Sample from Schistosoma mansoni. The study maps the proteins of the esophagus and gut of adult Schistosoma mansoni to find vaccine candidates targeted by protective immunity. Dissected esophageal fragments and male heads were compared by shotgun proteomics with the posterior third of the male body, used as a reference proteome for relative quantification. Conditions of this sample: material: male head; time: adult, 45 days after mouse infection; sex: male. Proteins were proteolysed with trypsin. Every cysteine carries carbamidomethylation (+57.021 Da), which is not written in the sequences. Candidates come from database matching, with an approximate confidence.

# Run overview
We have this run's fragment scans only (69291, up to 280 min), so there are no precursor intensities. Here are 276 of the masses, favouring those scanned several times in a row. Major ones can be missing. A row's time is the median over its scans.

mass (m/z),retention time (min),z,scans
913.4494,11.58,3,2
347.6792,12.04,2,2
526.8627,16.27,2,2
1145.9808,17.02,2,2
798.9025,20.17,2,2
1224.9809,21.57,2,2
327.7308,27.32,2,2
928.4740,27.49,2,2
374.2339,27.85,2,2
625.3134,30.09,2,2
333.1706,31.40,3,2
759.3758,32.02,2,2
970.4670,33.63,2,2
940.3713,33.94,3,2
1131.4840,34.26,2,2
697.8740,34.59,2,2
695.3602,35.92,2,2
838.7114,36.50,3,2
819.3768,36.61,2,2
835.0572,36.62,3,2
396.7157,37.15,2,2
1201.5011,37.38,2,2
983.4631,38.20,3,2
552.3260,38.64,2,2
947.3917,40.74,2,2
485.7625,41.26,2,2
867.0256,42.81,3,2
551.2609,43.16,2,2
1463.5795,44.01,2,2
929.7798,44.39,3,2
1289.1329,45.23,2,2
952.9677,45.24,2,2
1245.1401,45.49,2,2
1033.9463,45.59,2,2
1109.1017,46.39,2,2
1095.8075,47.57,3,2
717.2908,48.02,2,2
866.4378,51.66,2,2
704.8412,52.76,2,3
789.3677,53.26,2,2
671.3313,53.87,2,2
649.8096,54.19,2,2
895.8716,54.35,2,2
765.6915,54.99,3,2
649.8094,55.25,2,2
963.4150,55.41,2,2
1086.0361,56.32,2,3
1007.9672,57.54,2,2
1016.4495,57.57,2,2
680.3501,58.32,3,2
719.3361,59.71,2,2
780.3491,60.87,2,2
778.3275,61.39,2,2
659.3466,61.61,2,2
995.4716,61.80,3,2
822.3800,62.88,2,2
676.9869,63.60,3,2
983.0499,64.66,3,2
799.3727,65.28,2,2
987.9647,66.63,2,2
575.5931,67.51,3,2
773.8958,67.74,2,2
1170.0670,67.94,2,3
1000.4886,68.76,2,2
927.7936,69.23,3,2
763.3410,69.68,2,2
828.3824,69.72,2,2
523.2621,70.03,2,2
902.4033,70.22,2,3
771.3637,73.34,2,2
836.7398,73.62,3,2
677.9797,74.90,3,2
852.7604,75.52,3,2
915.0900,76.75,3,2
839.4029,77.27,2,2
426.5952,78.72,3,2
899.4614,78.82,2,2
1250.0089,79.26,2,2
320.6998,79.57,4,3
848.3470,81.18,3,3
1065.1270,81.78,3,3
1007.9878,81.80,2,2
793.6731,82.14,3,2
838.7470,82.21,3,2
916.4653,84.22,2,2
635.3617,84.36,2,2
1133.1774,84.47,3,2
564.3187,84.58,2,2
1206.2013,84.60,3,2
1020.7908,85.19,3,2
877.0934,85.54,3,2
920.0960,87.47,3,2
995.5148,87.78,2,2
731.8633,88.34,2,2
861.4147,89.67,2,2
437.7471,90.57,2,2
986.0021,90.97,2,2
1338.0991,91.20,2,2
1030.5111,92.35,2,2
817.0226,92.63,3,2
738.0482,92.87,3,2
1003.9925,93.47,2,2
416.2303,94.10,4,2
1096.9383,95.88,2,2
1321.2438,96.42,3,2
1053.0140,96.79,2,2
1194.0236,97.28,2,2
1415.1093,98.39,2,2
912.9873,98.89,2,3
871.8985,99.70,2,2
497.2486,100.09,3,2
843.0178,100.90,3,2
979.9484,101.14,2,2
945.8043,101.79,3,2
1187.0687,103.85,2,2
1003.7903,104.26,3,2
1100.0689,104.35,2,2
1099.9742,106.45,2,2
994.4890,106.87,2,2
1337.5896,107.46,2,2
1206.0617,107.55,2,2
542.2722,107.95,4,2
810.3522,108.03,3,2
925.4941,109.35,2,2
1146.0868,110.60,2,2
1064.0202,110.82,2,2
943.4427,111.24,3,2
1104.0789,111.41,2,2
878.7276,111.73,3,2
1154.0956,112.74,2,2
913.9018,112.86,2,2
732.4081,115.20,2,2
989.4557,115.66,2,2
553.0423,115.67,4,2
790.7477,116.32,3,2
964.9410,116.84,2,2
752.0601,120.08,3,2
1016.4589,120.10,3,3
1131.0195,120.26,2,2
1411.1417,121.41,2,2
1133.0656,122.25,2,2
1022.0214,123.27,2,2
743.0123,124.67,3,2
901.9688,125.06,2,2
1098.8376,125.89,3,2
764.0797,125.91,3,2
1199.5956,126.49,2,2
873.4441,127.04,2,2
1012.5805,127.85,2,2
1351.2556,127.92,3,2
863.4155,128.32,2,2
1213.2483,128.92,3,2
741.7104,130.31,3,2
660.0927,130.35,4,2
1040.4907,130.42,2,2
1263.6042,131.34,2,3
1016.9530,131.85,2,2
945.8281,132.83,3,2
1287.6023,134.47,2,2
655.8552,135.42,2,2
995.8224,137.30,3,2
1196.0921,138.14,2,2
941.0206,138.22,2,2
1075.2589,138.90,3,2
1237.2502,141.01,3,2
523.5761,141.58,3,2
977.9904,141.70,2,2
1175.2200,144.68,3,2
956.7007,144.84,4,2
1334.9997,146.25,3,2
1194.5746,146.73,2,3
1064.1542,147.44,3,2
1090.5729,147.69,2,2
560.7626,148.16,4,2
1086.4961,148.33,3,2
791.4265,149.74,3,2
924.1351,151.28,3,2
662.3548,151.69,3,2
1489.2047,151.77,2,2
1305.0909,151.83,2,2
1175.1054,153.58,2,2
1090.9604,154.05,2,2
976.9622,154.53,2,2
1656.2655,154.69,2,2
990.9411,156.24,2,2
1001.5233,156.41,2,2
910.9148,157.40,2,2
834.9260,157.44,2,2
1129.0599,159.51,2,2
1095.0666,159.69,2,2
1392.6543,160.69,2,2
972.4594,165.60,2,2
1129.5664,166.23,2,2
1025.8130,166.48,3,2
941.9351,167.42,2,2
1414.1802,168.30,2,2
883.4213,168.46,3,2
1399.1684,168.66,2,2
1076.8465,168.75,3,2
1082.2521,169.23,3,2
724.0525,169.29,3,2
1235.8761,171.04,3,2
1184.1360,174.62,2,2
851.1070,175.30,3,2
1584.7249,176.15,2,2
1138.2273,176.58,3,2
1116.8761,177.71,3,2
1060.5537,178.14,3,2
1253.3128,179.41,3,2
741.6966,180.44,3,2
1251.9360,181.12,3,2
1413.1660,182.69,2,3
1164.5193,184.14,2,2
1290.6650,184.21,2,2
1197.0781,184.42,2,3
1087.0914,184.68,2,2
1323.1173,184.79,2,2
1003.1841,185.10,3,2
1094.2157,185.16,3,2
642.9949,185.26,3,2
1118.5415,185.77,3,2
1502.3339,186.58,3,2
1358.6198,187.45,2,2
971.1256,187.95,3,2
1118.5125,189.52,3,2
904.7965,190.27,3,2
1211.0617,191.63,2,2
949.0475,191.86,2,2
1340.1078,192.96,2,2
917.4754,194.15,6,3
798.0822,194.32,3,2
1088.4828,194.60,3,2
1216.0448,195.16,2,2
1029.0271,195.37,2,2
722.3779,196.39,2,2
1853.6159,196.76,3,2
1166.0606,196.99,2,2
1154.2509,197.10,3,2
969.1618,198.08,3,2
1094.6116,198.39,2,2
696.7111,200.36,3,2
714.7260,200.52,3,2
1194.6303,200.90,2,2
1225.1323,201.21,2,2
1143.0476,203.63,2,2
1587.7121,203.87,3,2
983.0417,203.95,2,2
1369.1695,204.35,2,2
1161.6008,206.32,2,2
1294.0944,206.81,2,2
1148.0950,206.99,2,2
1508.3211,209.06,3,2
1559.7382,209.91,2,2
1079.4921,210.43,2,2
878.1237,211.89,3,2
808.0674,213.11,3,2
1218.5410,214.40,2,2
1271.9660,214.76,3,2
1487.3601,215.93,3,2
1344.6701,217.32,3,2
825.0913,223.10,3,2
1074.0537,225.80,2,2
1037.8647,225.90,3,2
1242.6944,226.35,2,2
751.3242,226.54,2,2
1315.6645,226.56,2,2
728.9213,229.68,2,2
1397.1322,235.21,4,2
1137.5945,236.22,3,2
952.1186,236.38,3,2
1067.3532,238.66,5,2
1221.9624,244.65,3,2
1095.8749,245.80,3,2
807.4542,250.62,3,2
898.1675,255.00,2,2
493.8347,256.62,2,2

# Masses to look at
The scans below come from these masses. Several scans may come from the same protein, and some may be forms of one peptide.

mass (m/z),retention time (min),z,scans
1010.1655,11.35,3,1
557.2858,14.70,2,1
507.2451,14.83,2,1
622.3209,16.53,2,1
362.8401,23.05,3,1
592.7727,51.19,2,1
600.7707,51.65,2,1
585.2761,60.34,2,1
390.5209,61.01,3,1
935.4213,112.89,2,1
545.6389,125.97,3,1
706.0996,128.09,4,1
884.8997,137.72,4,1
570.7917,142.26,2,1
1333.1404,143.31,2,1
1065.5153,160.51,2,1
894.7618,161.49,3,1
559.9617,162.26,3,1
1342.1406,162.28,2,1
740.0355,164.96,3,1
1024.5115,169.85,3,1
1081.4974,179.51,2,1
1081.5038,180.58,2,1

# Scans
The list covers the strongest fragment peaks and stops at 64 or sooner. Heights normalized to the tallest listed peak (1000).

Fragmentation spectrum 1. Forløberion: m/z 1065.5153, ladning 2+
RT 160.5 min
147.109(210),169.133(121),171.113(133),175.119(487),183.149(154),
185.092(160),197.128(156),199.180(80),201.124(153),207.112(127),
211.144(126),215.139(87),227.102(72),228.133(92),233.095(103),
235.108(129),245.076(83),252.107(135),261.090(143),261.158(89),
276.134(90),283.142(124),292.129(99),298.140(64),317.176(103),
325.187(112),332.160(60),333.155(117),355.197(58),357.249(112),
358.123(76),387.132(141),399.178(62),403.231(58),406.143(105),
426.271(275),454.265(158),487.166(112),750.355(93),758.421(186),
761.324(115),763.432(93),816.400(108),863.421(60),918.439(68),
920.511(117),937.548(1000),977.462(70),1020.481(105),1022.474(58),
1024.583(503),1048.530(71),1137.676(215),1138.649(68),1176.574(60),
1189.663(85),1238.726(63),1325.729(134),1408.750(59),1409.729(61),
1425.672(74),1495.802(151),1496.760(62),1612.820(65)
Assignment: EMYFSM[Oxidation]STLSPPNLIIDR
Estimated confidence: very likely, 90%
Alternatives: -
From: 1,4-alpha-glucan branching enzyme (A0A3Q0KJC9)
Identified fragments: y1+ at 175.12 | a2+ at 233.10 | b2+ at 261.09 | internal PNL at 325.19 | y3+ at 403.23 | b3-H2O+ at 406.14 | y8-NH3+ at 920.51 | y8+ at 937.55 | y9+ at 1024.58 | y10+ at 1137.68 | y11+ at 1238.73 | y12+ at 1325.73

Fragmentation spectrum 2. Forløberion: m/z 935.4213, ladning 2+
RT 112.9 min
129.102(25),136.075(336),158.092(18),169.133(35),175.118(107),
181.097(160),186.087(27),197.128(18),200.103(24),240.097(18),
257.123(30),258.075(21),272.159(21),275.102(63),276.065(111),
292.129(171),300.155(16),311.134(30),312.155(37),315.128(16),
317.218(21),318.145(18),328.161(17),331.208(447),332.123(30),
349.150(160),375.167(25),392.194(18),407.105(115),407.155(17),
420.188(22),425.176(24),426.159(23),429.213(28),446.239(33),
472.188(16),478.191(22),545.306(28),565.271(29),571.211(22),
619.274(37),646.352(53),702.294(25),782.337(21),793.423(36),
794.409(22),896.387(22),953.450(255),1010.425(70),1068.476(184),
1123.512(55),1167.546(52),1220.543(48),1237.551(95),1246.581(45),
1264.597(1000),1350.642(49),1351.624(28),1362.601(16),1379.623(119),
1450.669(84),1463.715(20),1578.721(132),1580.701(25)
Assignment: YQGAADPVDCFTVDGVR
Estimated confidence: near certain, 99%
Alternatives: -
From: Vesicular integral-membrane protein vip36 (Mannose-binding lectin 2)-related (G4M103)
Identified fragments: immonium Y at 136.08 | y1-NH3+ at 158.09 | internal PV-CO at 169.13 | y1+ at 175.12 | internal QG at 186.09 | internal PV at 197.13 | internal GAA at 200.10 | internal QGA at 257.12 | b2-NH3+ at 275.10 | internal DC at 276.07 | b2+ at 292.13 | internal DPV at 312.16 | internal GAAD at 315.13 | internal QGAA at 328.16 | y3+ at 331.21 | b3-NH3+ at 332.12 | b3+ at 349.15 | a4+ at 392.19 | b4+ at 420.19 | y4-NH3+ at 429.21 | y4+ at 446.24 | internal PVDC at 472.19 | y5+ at 545.31 | y6+ at 646.35 | y7+ at 793.42 | y8+ at 953.45 | y9+ at 1068.48 | y10+ at 1167.55 | y11-H2O+ at 1246.58 | y11+ at 1264.60 | y12-NH3+ at 1362.60 | y12+ at 1379.62 | y13+ at 1450.67 | y15+ at 1578.72

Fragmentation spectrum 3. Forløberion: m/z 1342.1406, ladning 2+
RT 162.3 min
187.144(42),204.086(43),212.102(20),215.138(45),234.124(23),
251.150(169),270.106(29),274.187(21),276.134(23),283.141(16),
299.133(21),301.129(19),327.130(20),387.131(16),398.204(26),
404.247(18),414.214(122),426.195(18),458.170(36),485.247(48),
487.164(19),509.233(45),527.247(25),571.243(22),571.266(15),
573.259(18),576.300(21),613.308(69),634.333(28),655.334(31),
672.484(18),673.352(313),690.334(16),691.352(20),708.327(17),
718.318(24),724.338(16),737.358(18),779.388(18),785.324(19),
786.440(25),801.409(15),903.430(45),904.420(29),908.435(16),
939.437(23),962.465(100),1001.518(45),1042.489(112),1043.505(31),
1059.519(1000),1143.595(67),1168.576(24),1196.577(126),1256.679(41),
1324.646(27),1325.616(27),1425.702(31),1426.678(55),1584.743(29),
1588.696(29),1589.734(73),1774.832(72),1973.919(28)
Assignment: TLVGDGFAFWYTQHPPSSGPAFGSR with an M+1 precursor
Estimated confidence: likely, 80%
Alternatives: TLVGDGFAFWYTQ[Deamidated]HPPSSGPAFGSR (long shot, 5%)
A deamidated peptide is hard to tell from a heavier isotope of the unmodified one.
From: Vesicular integral-membrane protein vip36 (Mannose-binding lectin 2)-related (G4M103)
Identified fragments (first sequence): a2+ at 187.14 | b2+ at 215.14 | internal GFA at 276.13 | internal PPSSG at 426.20 | y6+ at 634.33 | y7-H2O+ at 673.35 | b7+ at 690.33 | y7+ at 691.35 | b9+ at 908.44 | y10+ at 962.47 | y11-NH3+ at 1042.49 | y11+ at 1059.52 | y12+ at 1196.58 | y13+ at 1324.65 | y14+ at 1425.70 | y16+ at 1774.83 | b18-H2O+ at 1973.92

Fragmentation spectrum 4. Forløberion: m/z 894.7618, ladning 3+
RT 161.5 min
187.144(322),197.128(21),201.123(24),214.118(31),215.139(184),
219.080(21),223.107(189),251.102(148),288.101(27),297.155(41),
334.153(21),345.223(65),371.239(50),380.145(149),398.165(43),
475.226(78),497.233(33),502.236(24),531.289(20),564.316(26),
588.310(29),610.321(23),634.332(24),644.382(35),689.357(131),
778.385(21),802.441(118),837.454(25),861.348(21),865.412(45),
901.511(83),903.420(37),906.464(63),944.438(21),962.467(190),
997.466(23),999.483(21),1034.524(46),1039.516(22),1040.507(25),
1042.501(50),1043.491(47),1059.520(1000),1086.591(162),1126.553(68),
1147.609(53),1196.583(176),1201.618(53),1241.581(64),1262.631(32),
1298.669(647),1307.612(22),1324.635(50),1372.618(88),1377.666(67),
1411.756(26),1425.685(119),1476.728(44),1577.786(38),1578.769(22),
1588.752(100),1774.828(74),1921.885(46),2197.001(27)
Assignment: TLVGDGFAFWYTQHPPSSGPAFGSR
Estimated confidence: near certain, 99%
Alternatives: -
From: Vesicular integral-membrane protein vip36 (Mannose-binding lectin 2)-related (G4M103)
Identified fragments: a2+ at 187.14 | b2-H2O+ at 197.13 | b2+ at 215.14 | internal FW at 334.15 | internal PSSGPA at 497.23 | y6+ at 634.33 | y8+ at 778.39 | y9+ at 865.41 | b17-NH3++ at 944.44 | y10+ at 962.47 | y11-NH3+ at 1042.50 | y11+ at 1059.52 | y12+ at 1196.58 | y13-NH3+ at 1307.61 | y13+ at 1324.64 | y14+ at 1425.69 | y15+ at 1588.75 | y16+ at 1774.83 | y17+ at 1921.89 | y20+ at 2197.00

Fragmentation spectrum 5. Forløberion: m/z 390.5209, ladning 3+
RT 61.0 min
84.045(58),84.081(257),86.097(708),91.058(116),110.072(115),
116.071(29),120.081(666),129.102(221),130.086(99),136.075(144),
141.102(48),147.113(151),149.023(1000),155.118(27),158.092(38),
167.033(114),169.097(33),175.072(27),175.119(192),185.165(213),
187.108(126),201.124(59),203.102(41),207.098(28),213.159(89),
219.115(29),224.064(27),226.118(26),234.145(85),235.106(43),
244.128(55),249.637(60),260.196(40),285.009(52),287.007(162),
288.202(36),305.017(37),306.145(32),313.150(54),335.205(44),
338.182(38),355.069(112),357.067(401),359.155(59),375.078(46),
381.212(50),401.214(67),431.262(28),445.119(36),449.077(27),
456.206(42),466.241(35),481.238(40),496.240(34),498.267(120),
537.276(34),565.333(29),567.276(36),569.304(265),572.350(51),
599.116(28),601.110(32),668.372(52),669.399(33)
Assignment: KDDPFADFSK
Estimated confidence: near certain, 99%
Alternatives: -
From: Vesicular integral-membrane protein vip36 (Mannose-binding lectin 2)-related (G4M103)
Identified fragments: immonium K-NH3 at 84.08 | immonium F at 120.08 | y1-H2O+ at 129.10 | y1-NH3+ at 130.09 | y1+ at 147.11 | b2-H2O+ at 226.12 | y2+ at 234.15 | b2+ at 244.13 | b3+ at 359.16 | y3+ at 381.21 | b4+ at 456.21 | y4+ at 496.24 | y5+ at 567.28
Another precursor seems to contribute: IVAPPER (2+), giving y1+ at 175.12 | b2+ at 213.16 | y3+ at 401.21 | y4+ at 498.27 | y5+ at 569.30 | y6+ at 668.37

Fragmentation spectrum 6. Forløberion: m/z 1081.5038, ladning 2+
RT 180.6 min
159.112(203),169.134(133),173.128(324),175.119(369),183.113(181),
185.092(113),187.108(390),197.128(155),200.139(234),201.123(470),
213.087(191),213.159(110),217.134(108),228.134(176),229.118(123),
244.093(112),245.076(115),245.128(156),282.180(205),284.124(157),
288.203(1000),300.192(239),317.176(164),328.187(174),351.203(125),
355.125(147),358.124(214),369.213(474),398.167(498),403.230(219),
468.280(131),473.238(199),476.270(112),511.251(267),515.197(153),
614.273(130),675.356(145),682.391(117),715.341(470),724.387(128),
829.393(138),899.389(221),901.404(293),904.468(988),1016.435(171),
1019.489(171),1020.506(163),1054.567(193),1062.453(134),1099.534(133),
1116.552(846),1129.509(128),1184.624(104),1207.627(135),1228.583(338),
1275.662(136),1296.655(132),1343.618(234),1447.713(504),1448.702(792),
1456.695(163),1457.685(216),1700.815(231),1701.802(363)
Assignment: TVTCPFIDVIDADTFEYR
Estimated confidence: near certain, 99%
Alternatives: -
From: Polypeptide N-acetylgalactosaminyltransferase (G4VQ97)
Identified fragments: a2+ at 173.13 | y1+ at 175.12 | b2-H2O+ at 183.11 | b2+ at 201.12 | internal IDV at 328.19 | internal PFID at 473.24 | y5+ at 715.34 | y7+ at 901.40 | y8+ at 1016.44 | y9+ at 1129.51 | y10+ at 1228.58 | y11+ at 1343.62 | y12+ at 1456.70 | y14+ at 1700.82

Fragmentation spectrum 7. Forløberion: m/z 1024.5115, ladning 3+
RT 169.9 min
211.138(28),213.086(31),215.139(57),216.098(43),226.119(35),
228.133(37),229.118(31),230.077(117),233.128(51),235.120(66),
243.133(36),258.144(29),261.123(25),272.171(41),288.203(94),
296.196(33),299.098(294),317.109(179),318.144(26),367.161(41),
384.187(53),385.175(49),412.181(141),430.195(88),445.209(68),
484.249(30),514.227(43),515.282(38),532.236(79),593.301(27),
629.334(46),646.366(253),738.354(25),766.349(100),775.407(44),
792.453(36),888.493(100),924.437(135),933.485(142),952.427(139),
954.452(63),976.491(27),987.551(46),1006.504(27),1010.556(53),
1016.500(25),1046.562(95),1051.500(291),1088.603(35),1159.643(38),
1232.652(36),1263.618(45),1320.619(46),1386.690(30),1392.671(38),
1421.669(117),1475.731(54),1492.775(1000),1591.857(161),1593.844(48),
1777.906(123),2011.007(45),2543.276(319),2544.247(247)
Assignment: DNSLVPPYSSPHWVPYGSTVIEPQFVR
Estimated confidence: near certain, 99%
Alternatives: -
From: Vesicular integral-membrane protein vip36 (Mannose-binding lectin 2)-related (G4M103)
Identified fragments: internal IE-CO at 215.14 | internal PQ at 226.12 | b2+ at 230.08 | internal PY-CO at 233.13 | internal PH at 235.12 | internal IE at 243.13 | internal PY at 261.12 | b3-H2O+ at 299.10 | b3+ at 317.11 | internal PYG at 318.14 | b4-H2O+ at 412.18 | b4+ at 430.20 | internal PPYS at 445.21 | internal PPYSS at 532.24 | y5-NH3+ at 629.33 | y5+ at 646.37 | y6+ at 775.41 | y7+ at 888.49 | y8+ at 987.55 | y17++ at 1006.50 | y9+ at 1088.60 | y11+ at 1232.65 | y22-NH3++ at 1263.62 | y13-NH3+ at 1475.73 | y13+ at 1492.78 | y14+ at 1591.86 | y15+ at 1777.91 | y22+ at 2543.28

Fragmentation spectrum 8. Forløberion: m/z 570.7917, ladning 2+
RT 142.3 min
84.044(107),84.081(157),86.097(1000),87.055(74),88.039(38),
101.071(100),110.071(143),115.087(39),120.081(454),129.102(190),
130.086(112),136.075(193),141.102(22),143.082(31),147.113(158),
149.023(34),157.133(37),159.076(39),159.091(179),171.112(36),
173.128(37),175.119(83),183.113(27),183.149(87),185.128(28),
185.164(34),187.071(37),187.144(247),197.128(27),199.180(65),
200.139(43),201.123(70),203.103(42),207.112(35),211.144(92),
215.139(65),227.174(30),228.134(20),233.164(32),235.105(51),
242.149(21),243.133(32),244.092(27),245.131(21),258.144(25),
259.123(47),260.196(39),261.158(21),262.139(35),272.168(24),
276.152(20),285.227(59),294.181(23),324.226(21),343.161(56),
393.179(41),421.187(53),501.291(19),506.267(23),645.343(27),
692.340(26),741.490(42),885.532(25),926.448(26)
Assignment: TLSFWLMDK
Estimated confidence: near certain, 99%
Alternatives: -
From: 1,4-alpha-glucan branching enzyme (A0A3Q0KJC9)
Identified fragments: immonium K-NH3 at 84.08 | immonium L/I at 86.10 | immonium D at 88.04 | immonium F at 120.08 | y1-H2O+ at 129.10 | y1-NH3+ at 130.09 | y1+ at 147.11 | immonium W at 159.09 | internal LS-CO at 173.13 | internal LS-H2O at 183.11 | a2+ at 187.14 | b2-H2O+ at 197.13 | internal LS at 201.12 | internal SF-CO at 207.11 | b2+ at 215.14 | internal SF at 235.11 | internal LM at 245.13 | y2+ at 262.14 | y3+ at 393.18 | internal SFW at 421.19 | y4+ at 506.27 | y5+ at 692.34 | y7+ at 926.45

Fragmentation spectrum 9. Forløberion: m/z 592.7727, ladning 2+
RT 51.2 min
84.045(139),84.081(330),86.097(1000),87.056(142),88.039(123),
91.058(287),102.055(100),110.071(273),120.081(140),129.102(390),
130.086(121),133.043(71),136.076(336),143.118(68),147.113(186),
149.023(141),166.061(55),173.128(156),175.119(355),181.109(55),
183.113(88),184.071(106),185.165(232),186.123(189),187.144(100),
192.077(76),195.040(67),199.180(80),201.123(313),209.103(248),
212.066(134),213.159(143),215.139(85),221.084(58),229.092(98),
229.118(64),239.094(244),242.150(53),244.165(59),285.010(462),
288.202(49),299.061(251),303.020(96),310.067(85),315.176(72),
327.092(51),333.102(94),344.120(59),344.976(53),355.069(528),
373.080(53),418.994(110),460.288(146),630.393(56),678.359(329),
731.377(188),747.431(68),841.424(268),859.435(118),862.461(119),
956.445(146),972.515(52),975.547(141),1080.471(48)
Assignment: NNDYSMATIR
Estimated confidence: near certain, 99%
Alternatives: -
From: Vesicular integral-membrane protein vip36 (Mannose-binding lectin 2)-related (G4M103)
Identified fragments: immonium L/I at 86.10 | a1+ at 87.06 | immonium D at 88.04 | immonium Y at 136.08 | y1+ at 175.12 | b2-NH3+ at 212.07 | b2+ at 229.09 | y2+ at 288.20 | b3-NH3+ at 327.09 | b3+ at 344.12 | y4+ at 460.29 | y6+ at 678.36 | y7+ at 841.42 | y8+ at 956.45

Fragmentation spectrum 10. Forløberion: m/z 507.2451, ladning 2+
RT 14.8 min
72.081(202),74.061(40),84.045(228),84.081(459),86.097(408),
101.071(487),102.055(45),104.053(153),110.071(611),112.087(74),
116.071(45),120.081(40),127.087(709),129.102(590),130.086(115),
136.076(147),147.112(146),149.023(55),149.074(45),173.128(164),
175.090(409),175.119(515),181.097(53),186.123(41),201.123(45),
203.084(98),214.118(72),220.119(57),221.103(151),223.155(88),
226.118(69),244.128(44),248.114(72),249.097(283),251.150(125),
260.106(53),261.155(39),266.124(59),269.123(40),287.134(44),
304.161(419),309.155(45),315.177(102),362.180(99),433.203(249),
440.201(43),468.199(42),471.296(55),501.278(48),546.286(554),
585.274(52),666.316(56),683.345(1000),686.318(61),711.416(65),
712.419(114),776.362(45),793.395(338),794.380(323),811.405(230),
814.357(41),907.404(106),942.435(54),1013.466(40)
Assignment: AMQHLEER
Estimated confidence: near certain, 99%
Alternatives: -
From: 1,4-alpha-glucan branching enzyme (A0A3Q0KJC9)
Identified fragments: immonium E-H2O at 84.05 | immonium L/I at 86.10 | immonium Q at 101.07 | immonium E at 102.06 | immonium M at 104.05 | immonium H at 110.07 | immonium R-NH3 at 112.09 | a2+ at 175.09 | y1+ at 175.12 | b2+ at 203.08 | internal HL-CO at 223.16 | internal HL at 251.15 | internal MQ at 260.11 | internal QH at 266.12 | y2-NH3+ at 287.13 | y2+ at 304.16 | y3+ at 433.20 | b4+ at 468.20 | y4+ at 546.29 | y5-NH3+ at 666.32 | y5+ at 683.35 | y6-H2O+ at 793.40 | y6-NH3+ at 794.38 | y6+ at 811.41 | y7+ at 942.44

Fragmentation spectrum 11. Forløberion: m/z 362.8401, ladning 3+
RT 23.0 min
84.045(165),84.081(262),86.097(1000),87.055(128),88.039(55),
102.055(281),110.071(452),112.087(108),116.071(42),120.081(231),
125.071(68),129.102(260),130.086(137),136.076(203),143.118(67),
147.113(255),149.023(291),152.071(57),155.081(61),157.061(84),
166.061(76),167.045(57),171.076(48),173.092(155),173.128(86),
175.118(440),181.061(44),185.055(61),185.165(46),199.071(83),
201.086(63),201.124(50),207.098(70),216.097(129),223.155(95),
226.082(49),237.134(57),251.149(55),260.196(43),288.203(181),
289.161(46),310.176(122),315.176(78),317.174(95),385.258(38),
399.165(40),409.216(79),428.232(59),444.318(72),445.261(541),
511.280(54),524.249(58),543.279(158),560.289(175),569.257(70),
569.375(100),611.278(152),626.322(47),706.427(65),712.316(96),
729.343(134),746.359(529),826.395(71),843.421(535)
Assignment: NEPWDNRR
Estimated confidence: near certain, 99%
Alternatives: -
From: 1,4-alpha-glucan branching enzyme (A0A3Q0KJC9)
Identified fragments: immonium E-H2O at 84.05 | a1+ at 87.06 | immonium D at 88.04 | immonium E at 102.06 | immonium R-NH3 at 112.09 | y1+ at 175.12 | a2+ at 216.10 | b2-H2O+ at 226.08 | internal PWD at 399.17 | y3-NH3+ at 428.23 | y3+ at 445.26 | y4+ at 560.29 | y5-NH3+ at 729.34 | y5+ at 746.36 | y6-NH3+ at 826.40 | y6+ at 843.42

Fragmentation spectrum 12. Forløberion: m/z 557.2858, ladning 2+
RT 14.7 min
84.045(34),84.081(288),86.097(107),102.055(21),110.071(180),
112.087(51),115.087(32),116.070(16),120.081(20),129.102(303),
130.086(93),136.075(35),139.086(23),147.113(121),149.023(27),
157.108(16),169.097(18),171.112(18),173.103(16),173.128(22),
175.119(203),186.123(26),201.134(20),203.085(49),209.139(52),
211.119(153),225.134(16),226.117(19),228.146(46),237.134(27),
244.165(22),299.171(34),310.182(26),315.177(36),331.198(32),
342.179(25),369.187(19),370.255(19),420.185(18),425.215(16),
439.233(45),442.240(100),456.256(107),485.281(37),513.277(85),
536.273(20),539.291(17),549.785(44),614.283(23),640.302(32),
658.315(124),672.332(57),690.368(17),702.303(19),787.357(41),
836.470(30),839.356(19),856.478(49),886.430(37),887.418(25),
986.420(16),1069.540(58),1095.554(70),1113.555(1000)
Assignment: ARVDDTPPSR
Estimated confidence: near certain, 99%
Alternatives: -
From: Vesicular integral-membrane protein vip36 (Mannose-binding lectin 2)-related (G4M103)
Identified fragments: immonium R-NH3 at 112.09 | y1-H2O+ at 157.11 | y1+ at 175.12 | b2-NH3+ at 211.12 | b2+ at 228.15 | y3-NH3+ at 342.18 | b4-NH3+ at 425.22 | y4-NH3+ at 439.23 | b4+ at 442.24 | y4+ at 456.26 | y5-H2O+ at 539.29 | b6-H2O+ at 640.30 | b6+ at 658.32 | y6+ at 672.33 | y7+ at 787.36 | y8+ at 886.43

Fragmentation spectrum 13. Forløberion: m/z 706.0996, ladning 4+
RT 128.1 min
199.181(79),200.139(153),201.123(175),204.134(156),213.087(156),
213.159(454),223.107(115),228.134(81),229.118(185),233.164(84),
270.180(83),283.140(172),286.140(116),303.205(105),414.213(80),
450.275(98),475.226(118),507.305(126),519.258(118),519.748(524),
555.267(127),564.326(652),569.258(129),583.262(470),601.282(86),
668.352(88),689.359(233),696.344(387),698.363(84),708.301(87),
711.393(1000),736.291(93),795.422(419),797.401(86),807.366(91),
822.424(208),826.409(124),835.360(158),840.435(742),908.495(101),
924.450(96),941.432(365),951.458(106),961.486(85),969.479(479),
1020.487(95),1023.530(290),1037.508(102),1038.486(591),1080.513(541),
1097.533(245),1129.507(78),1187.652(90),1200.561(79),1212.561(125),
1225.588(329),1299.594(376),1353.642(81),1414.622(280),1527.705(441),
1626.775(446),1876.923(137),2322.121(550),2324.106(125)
Assignment: IGVETPGQYHIVLDSDQEEFGGFKR
Estimated confidence: near certain, 99%
Alternatives: -
From: 1,4-alpha-glucan branching enzyme (A0A3Q0KJC9)
Identified fragments: internal VE-CO at 201.12 | internal IV at 213.16 | internal VE at 229.12 | b3+ at 270.18 | internal PGQ at 283.14 | internal GVE at 286.14 | internal YHI at 414.21 | y4+ at 507.31 | y5+ at 564.33 | internal PGQYH at 583.26 | internal PGQYHI at 696.34 | y6+ at 711.39 | y7-H2O+ at 822.42 | y7+ at 840.44 | y8-H2O+ at 951.46 | y8+ at 969.48 | y17++ at 1020.49 | y9-NH3+ at 1080.51 | y9+ at 1097.53 | y10+ at 1212.56 | y11+ at 1299.59 | y12+ at 1414.62 | y13+ at 1527.71 | y14+ at 1626.78 | y16+ at 1876.92 | y20+ at 2322.12

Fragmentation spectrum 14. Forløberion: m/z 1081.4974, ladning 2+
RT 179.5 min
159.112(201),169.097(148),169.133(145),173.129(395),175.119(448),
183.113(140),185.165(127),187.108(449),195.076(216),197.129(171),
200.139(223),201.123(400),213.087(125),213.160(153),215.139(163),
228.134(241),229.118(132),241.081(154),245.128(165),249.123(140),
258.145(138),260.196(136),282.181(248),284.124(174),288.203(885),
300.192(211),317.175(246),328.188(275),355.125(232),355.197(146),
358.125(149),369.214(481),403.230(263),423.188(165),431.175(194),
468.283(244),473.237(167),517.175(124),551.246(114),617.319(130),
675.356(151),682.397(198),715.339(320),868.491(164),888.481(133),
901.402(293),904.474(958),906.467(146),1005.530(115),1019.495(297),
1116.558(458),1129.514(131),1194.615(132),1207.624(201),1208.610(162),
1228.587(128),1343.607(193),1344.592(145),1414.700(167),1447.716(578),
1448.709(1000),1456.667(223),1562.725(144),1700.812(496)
Same precursor as scan 6. The peaks in common include scan 6's b2+, y1+, y5+, y7+, y9+, y10+, y11+ and y14+.
Assignment: TVTCPFIDVIDADTFEYR
Estimated confidence: very likely, 90%
Alternatives: -
From: Polypeptide N-acetylgalactosaminyltransferase (G4VQ97)
Identified fragments: a2+ at 173.13 | y1+ at 175.12 | b2-H2O+ at 183.11 | b2+ at 201.12 | y5+ at 715.34 | y7+ at 901.40 | y9+ at 1129.51 | y10+ at 1228.59 | y11+ at 1343.61 | y14+ at 1700.81

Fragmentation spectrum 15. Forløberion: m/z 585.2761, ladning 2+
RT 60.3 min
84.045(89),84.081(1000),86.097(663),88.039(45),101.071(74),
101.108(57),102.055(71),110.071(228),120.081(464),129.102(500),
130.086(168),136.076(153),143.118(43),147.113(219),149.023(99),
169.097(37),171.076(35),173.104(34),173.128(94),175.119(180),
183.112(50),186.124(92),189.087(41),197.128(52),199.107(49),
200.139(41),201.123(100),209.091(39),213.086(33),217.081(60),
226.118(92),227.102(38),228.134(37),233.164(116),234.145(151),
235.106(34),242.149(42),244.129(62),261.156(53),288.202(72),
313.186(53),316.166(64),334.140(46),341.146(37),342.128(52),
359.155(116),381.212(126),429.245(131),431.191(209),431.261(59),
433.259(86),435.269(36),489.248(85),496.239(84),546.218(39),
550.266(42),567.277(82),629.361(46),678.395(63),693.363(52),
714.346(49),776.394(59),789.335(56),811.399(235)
The same neutral mass as scan 5, in a different charge state. Recurring here: that scan's b2+, b3+, y1+, y2+, y3+, y4+ and y5+.
Assignment: KDDPFADFSK
Estimated confidence: near certain, 99%
Alternatives: -
From: Vesicular integral-membrane protein vip36 (Mannose-binding lectin 2)-related (G4M103)
Identified fragments: immonium K-NH3 at 84.08 | immonium D at 88.04 | a1+ at 101.11 | immonium F at 120.08 | y1-H2O+ at 129.10 | y1-NH3+ at 130.09 | y1+ at 147.11 | b2-H2O+ at 226.12 | b2-NH3+ at 227.10 | y2+ at 234.15 | b2+ at 244.13 | internal PFA at 316.17 | internal FAD at 334.14 | b3-H2O+ at 341.15 | b3-NH3+ at 342.13 | b3+ at 359.16 | y3+ at 381.21 | internal DPFA at 431.19 | y4+ at 496.24 | y5+ at 567.28 | y6+ at 714.35 | b7+ at 789.34 | y7+ at 811.40

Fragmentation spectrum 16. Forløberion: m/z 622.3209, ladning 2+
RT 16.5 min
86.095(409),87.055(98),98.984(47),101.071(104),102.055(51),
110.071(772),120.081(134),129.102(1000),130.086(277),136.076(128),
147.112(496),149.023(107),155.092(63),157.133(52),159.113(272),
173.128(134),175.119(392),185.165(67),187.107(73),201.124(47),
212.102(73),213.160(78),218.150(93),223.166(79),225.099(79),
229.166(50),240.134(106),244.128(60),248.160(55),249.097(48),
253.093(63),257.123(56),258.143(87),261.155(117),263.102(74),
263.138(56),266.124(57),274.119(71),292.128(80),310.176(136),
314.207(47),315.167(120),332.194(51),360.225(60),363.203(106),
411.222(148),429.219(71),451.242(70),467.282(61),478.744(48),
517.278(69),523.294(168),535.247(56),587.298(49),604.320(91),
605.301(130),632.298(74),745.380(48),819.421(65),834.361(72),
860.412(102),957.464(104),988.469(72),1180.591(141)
Assignment: ISSHDSVSNVAK
Estimated confidence: very likely, 90%
Alternatives: -
From: GOLD domain-containing protein (A0A5K4F6B7)
Identified fragments: immonium L/I at 86.10 | immonium N at 87.06 | immonium H at 110.07 | y1-H2O+ at 129.10 | y1-NH3+ at 130.09 | y1+ at 147.11 | a2+ at 173.13 | b2+ at 201.12 | y2+ at 218.15 | y9++ at 478.74 | y8+ at 819.42

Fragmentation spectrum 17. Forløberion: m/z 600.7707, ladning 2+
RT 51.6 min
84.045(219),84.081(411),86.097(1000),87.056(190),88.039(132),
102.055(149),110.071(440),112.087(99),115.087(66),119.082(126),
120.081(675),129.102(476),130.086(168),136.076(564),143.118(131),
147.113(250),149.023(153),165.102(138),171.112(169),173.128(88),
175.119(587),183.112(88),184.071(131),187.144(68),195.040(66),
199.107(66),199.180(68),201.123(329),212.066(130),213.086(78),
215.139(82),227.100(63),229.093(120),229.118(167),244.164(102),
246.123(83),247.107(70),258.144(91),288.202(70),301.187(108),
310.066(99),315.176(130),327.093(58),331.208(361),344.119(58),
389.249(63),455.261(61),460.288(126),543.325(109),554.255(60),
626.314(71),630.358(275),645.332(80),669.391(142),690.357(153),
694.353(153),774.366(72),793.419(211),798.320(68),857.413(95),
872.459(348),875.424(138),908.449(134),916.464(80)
Compared with scan 9, this peptide measures about 16.00 Da heavier. Shared peaks include that scan's b2+, b3+, y1+, y2+ and y4+. Moved by the same mass: scan 9's y6+ to 694.35, y7+ to 857.41.
Assignment: NNDYSM[Oxidation]ATIR
Estimated confidence: near certain, 99%
Alternatives: -
From: Vesicular integral-membrane protein vip36 (Mannose-binding lectin 2)-related (G4M103)
Identified fragments: immonium L/I at 86.10 | a1+ at 87.06 | immonium D at 88.04 | immonium R-NH3 at 112.09 | immonium Y at 136.08 | y1+ at 175.12 | b2-NH3+ at 212.07 | b2+ at 229.09 | y2+ at 288.20 | b3-NH3+ at 327.09 | b3+ at 344.12 | y3+ at 389.25 | y4+ at 460.29 | y5-CH4SO+ at 543.33 | y6-CH4SO+ at 630.36 | y6+ at 694.35 | y7-CH4SO+ at 793.42 | y7+ at 857.41 | y8-CH4SO+ at 908.45

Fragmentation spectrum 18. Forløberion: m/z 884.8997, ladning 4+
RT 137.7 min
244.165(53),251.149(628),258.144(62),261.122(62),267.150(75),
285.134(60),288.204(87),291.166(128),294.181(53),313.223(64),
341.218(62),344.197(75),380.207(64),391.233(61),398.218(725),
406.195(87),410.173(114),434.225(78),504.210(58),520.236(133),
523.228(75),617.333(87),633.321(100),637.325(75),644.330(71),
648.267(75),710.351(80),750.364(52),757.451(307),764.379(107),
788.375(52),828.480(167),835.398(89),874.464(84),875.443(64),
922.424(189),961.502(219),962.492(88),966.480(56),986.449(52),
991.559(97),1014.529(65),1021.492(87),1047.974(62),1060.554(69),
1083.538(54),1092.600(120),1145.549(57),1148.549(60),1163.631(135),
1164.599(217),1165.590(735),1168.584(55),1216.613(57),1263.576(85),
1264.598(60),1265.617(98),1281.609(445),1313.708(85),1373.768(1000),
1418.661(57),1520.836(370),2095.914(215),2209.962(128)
Assignment: GLAVFFDTYANQN[Deamidated]GEHSHEHPYVSAMINDGSK
Estimated confidence: likely, 75%
Alternatives: GLAVFFDTYAN[Deamidated]QNGEHSHEHPYVSAMINDGSK (long shot, 5%)
From: Vesicular integral-membrane protein vip36 (Mannose-binding lectin 2)-related (G4M103)
Identified fragments (first sequence): y3+ at 291.17 | a4+ at 313.22 | b4+ at 341.22 | y4+ at 406.20 | y5+ at 520.24 | b6-H2O+ at 617.33 | y6+ at 633.32 | y8+ at 835.40 | y9+ at 922.42 | b18-H2O++ at 986.45 | y10+ at 1021.49 | y19++ at 1047.97 | y12-NH3+ at 1264.60 | y12+ at 1281.61 | y13+ at 1418.66 | y20+ at 2209.96

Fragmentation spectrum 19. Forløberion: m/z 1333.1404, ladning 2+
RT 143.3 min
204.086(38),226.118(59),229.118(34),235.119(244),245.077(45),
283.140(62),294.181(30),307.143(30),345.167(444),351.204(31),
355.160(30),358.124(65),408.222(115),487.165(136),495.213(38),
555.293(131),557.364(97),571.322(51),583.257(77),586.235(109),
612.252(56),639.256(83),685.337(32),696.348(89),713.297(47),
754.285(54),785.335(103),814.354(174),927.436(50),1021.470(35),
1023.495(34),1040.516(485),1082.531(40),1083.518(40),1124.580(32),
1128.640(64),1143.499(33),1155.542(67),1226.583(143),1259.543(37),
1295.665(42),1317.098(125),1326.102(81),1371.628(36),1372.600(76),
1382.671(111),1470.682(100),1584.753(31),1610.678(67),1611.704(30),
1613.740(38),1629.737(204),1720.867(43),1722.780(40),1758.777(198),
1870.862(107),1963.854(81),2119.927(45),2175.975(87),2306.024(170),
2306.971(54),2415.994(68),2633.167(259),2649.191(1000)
Compared with scan 13, the neutral mass is about 156.10 Da lighter. Moved by the same mass: that scan's y4+ to 351.20 (y3+ here), y5+ to 408.22 (y4+ here), y6+ to 555.29 (y5+ here), y11+ to 1143.50 (y10+ here), y13+ to 1371.63 (y12+ here).
Assignment: IGVETPGQYHIVLDSDQEEFGGFK
Estimated confidence: very likely, 90%
Alternatives: -
From: 1,4-alpha-glucan branching enzyme (A0A3Q0KJC9)
Identified fragments: y2+ at 294.18 | y3+ at 351.20 | y4+ at 408.22 | y5+ at 555.29 | b10+ at 1082.53 | y19++ at 1083.52 | y10+ at 1143.50 | y12+ at 1371.63 | y13+ at 1470.68

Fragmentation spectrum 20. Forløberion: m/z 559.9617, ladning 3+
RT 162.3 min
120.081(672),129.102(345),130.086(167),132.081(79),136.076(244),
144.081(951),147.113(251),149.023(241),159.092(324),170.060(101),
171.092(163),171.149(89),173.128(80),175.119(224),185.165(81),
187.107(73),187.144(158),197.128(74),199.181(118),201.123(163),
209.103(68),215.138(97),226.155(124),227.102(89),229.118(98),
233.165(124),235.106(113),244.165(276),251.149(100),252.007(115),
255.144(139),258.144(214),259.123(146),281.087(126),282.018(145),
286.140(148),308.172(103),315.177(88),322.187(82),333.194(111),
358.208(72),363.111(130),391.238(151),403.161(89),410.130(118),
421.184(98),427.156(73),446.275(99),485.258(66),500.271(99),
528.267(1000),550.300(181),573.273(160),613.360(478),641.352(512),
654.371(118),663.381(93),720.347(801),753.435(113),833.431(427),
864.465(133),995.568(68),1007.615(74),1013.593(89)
Assignment: unassigned

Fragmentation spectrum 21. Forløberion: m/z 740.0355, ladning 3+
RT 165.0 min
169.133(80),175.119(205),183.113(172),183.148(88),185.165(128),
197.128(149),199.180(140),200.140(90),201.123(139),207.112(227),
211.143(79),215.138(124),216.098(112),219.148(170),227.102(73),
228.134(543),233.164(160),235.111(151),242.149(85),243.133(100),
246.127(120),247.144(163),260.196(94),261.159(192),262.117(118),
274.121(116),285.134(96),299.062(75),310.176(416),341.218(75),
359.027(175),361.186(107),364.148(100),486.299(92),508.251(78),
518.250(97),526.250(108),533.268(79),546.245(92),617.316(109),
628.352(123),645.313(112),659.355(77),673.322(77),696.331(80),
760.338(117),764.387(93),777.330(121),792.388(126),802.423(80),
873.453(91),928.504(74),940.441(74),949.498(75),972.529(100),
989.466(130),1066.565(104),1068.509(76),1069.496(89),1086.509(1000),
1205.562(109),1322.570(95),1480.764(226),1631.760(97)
Assignment: AGVLFVFNFHPTQSFTDYK
Estimated confidence: near certain, 99%
Alternatives: -
From: 1,4-alpha-glucan branching enzyme (A0A3Q0KJC9)
Identified fragments: a3+ at 200.14 | b3+ at 228.13 | y2+ at 310.18 | b4+ at 341.22 | internal VFN at 361.19 | internal FTD at 364.15 | internal FVFN at 508.25 | y4+ at 526.25 | internal FNFH at 546.25 | y5+ at 673.32 | y6+ at 760.34 | b14-H2O++ at 764.39 | y8+ at 989.47 | y9-H2O+ at 1068.51 | y9-NH3+ at 1069.50 | y9+ at 1086.51 | y10-H2O+ at 1205.56 | y13+ at 1631.76

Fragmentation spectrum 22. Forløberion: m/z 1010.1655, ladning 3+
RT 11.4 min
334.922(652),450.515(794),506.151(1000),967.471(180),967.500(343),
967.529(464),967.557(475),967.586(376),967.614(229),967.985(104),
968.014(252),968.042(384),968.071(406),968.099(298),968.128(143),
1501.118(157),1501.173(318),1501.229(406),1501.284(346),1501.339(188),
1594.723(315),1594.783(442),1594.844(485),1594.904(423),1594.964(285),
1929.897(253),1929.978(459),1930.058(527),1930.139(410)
Assignment: TEELNREVAGHTEQLQMSRSEVTDLR
Estimated confidence: toss-up, 50%
Alternatives: -
Identified fragments: b14+ at 1594.72 | y16+ at 1929.98

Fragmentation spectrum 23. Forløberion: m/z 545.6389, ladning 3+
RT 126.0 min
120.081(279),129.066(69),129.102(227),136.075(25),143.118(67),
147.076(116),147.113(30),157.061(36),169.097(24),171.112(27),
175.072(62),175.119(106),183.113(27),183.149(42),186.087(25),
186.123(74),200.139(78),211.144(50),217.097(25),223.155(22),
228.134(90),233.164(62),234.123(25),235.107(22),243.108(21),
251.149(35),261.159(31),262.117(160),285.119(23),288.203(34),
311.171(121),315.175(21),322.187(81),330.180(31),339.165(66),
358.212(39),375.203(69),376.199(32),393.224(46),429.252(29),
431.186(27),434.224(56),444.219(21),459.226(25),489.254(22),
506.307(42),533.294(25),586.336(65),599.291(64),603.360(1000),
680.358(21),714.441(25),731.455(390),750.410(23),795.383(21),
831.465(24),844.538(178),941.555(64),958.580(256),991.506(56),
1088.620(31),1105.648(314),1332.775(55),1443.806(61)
Assignment: SSQGGIFNIKPLFAR
Estimated confidence: near certain, 98%
Alternatives: -
From: Vesicular integral-membrane protein vip36 (Mannose-binding lectin 2)-related (G4M103)
Identified fragments: immonium F at 120.08 | internal GI-CO at 143.12 | a2+ at 147.08 | b2-H2O+ at 157.06 | internal GI at 171.11 | b2+ at 175.07 | y1+ at 175.12 | internal PL-CO at 183.15 | internal QG at 186.09 | internal NI-CO at 200.14 | internal PL at 211.14 | internal NI at 228.13 | internal IF-CO at 233.16 | internal FN-CO at 234.12 | internal QGG at 243.11 | internal IF at 261.16 | internal FN at 262.12 | b3-H2O+ at 285.12 | internal PLF at 358.21 | internal IFN at 375.20 | y3-NH3+ at 376.20 | y3+ at 393.22 | y4+ at 506.31 | y5-NH3+ at 586.34 | y5+ at 603.36 | y6+ at 731.46 | y7+ at 844.54 | y8-NH3+ at 941.56 | y8+ at 958.58 | y9-NH3+ at 1088.62 | y9+ at 1105.65 | y12+ at 1332.78 | y13-NH3+ at 1443.81

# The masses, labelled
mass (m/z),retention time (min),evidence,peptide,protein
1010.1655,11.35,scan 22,TEELNREVAGHTEQLQMSRSEVTDLR (only a guess),-
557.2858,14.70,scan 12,ARVDDTPPSR,Vesicular integral-membrane protein vip36 (Mannose-binding lectin 2)-related (G4M103)
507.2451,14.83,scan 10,AMQHLEER,"1,4-alpha-glucan branching enzyme (A0A3Q0KJC9)"
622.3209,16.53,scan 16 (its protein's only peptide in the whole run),ISSHDSVSNVAK,GOLD domain-containing protein (A0A5K4F6B7) (rests on one peptide)
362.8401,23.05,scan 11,NEPWDNRR,"1,4-alpha-glucan branching enzyme (A0A3Q0KJC9)"
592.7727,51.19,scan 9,NNDYSMATIR,Vesicular integral-membrane protein vip36 (Mannose-binding lectin 2)-related (G4M103)
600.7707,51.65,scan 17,NNDYSM[Oxidation]ATIR,Vesicular integral-membrane protein vip36 (Mannose-binding lectin 2)-related (G4M103)
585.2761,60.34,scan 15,KDDPFADFSK,Vesicular integral-membrane protein vip36 (Mannose-binding lectin 2)-related (G4M103)
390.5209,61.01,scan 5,KDDPFADFSK,Vesicular integral-membrane protein vip36 (Mannose-binding lectin 2)-related (G4M103)
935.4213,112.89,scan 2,YQGAADPVDCFTVDGVR,Vesicular integral-membrane protein vip36 (Mannose-binding lectin 2)-related (G4M103)
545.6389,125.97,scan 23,SSQGGIFNIKPLFAR,Vesicular integral-membrane protein vip36 (Mannose-binding lectin 2)-related (G4M103)
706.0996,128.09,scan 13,IGVETPGQYHIVLDSDQEEFGGFKR,"1,4-alpha-glucan branching enzyme (A0A3Q0KJC9)"
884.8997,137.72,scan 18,GLAVFFDTYANQN[Deamidated]GEHSHEHPYVSAMINDGSK (uncertain),Vesicular integral-membrane protein vip36 (Mannose-binding lectin 2)-related (G4M103)
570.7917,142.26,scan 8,TLSFWLMDK,"1,4-alpha-glucan branching enzyme (A0A3Q0KJC9)"
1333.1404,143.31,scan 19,IGVETPGQYHIVLDSDQEEFGGFK,"1,4-alpha-glucan branching enzyme (A0A3Q0KJC9)"
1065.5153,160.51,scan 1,EMYFSM[Oxidation]STLSPPNLIIDR,"1,4-alpha-glucan branching enzyme (A0A3Q0KJC9)"
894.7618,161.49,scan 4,TLVGDGFAFWYTQHPPSSGPAFGSR,Vesicular integral-membrane protein vip36 (Mannose-binding lectin 2)-related (G4M103)
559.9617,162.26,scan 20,not assigned,-
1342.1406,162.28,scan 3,TLVGDGFAFWYTQHPPSSGPAFGSR with an M+1 precursor (uncertain),Vesicular integral-membrane protein vip36 (Mannose-binding lectin 2)-related (G4M103)
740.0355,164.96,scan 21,AGVLFVFNFHPTQSFTDYK,"1,4-alpha-glucan branching enzyme (A0A3Q0KJC9)"
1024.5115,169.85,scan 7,DNSLVPPYSSPHWVPYGSTVIEPQFVR,Vesicular integral-membrane protein vip36 (Mannose-binding lectin 2)-related (G4M103)
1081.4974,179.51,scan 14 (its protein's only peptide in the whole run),TVTCPFIDVIDADTFEYR,Polypeptide N-acetylgalactosaminyltransferase (G4VQ97) (rests on one peptide)
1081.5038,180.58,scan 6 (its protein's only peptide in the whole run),TVTCPFIDVIDADTFEYR,Polypeptide N-acetylgalactosaminyltransferase (G4VQ97) (rests on one peptide)

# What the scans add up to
- Scans 1, 8, 10, 11, 13, 19 and 21: 7 peptides of 1,4-alpha-glucan branching enzyme (A0A3Q0KJC9). These scans cover residues 475-501, 572-579, 605-648 and 659-666 of its 684 residues.
- Scans 2, 3, 4, 5, 7, 9, 12, 15, 17, 18 and 23: 8 peptides of Vesicular integral-membrane protein vip36 (Mannose-binding lectin 2)-related (G4M103). These scans cover residues 22-48, 55-69, 84-108, 113-144, 166-175, 187-203, 238-247 and 260-269 of its 308 residues.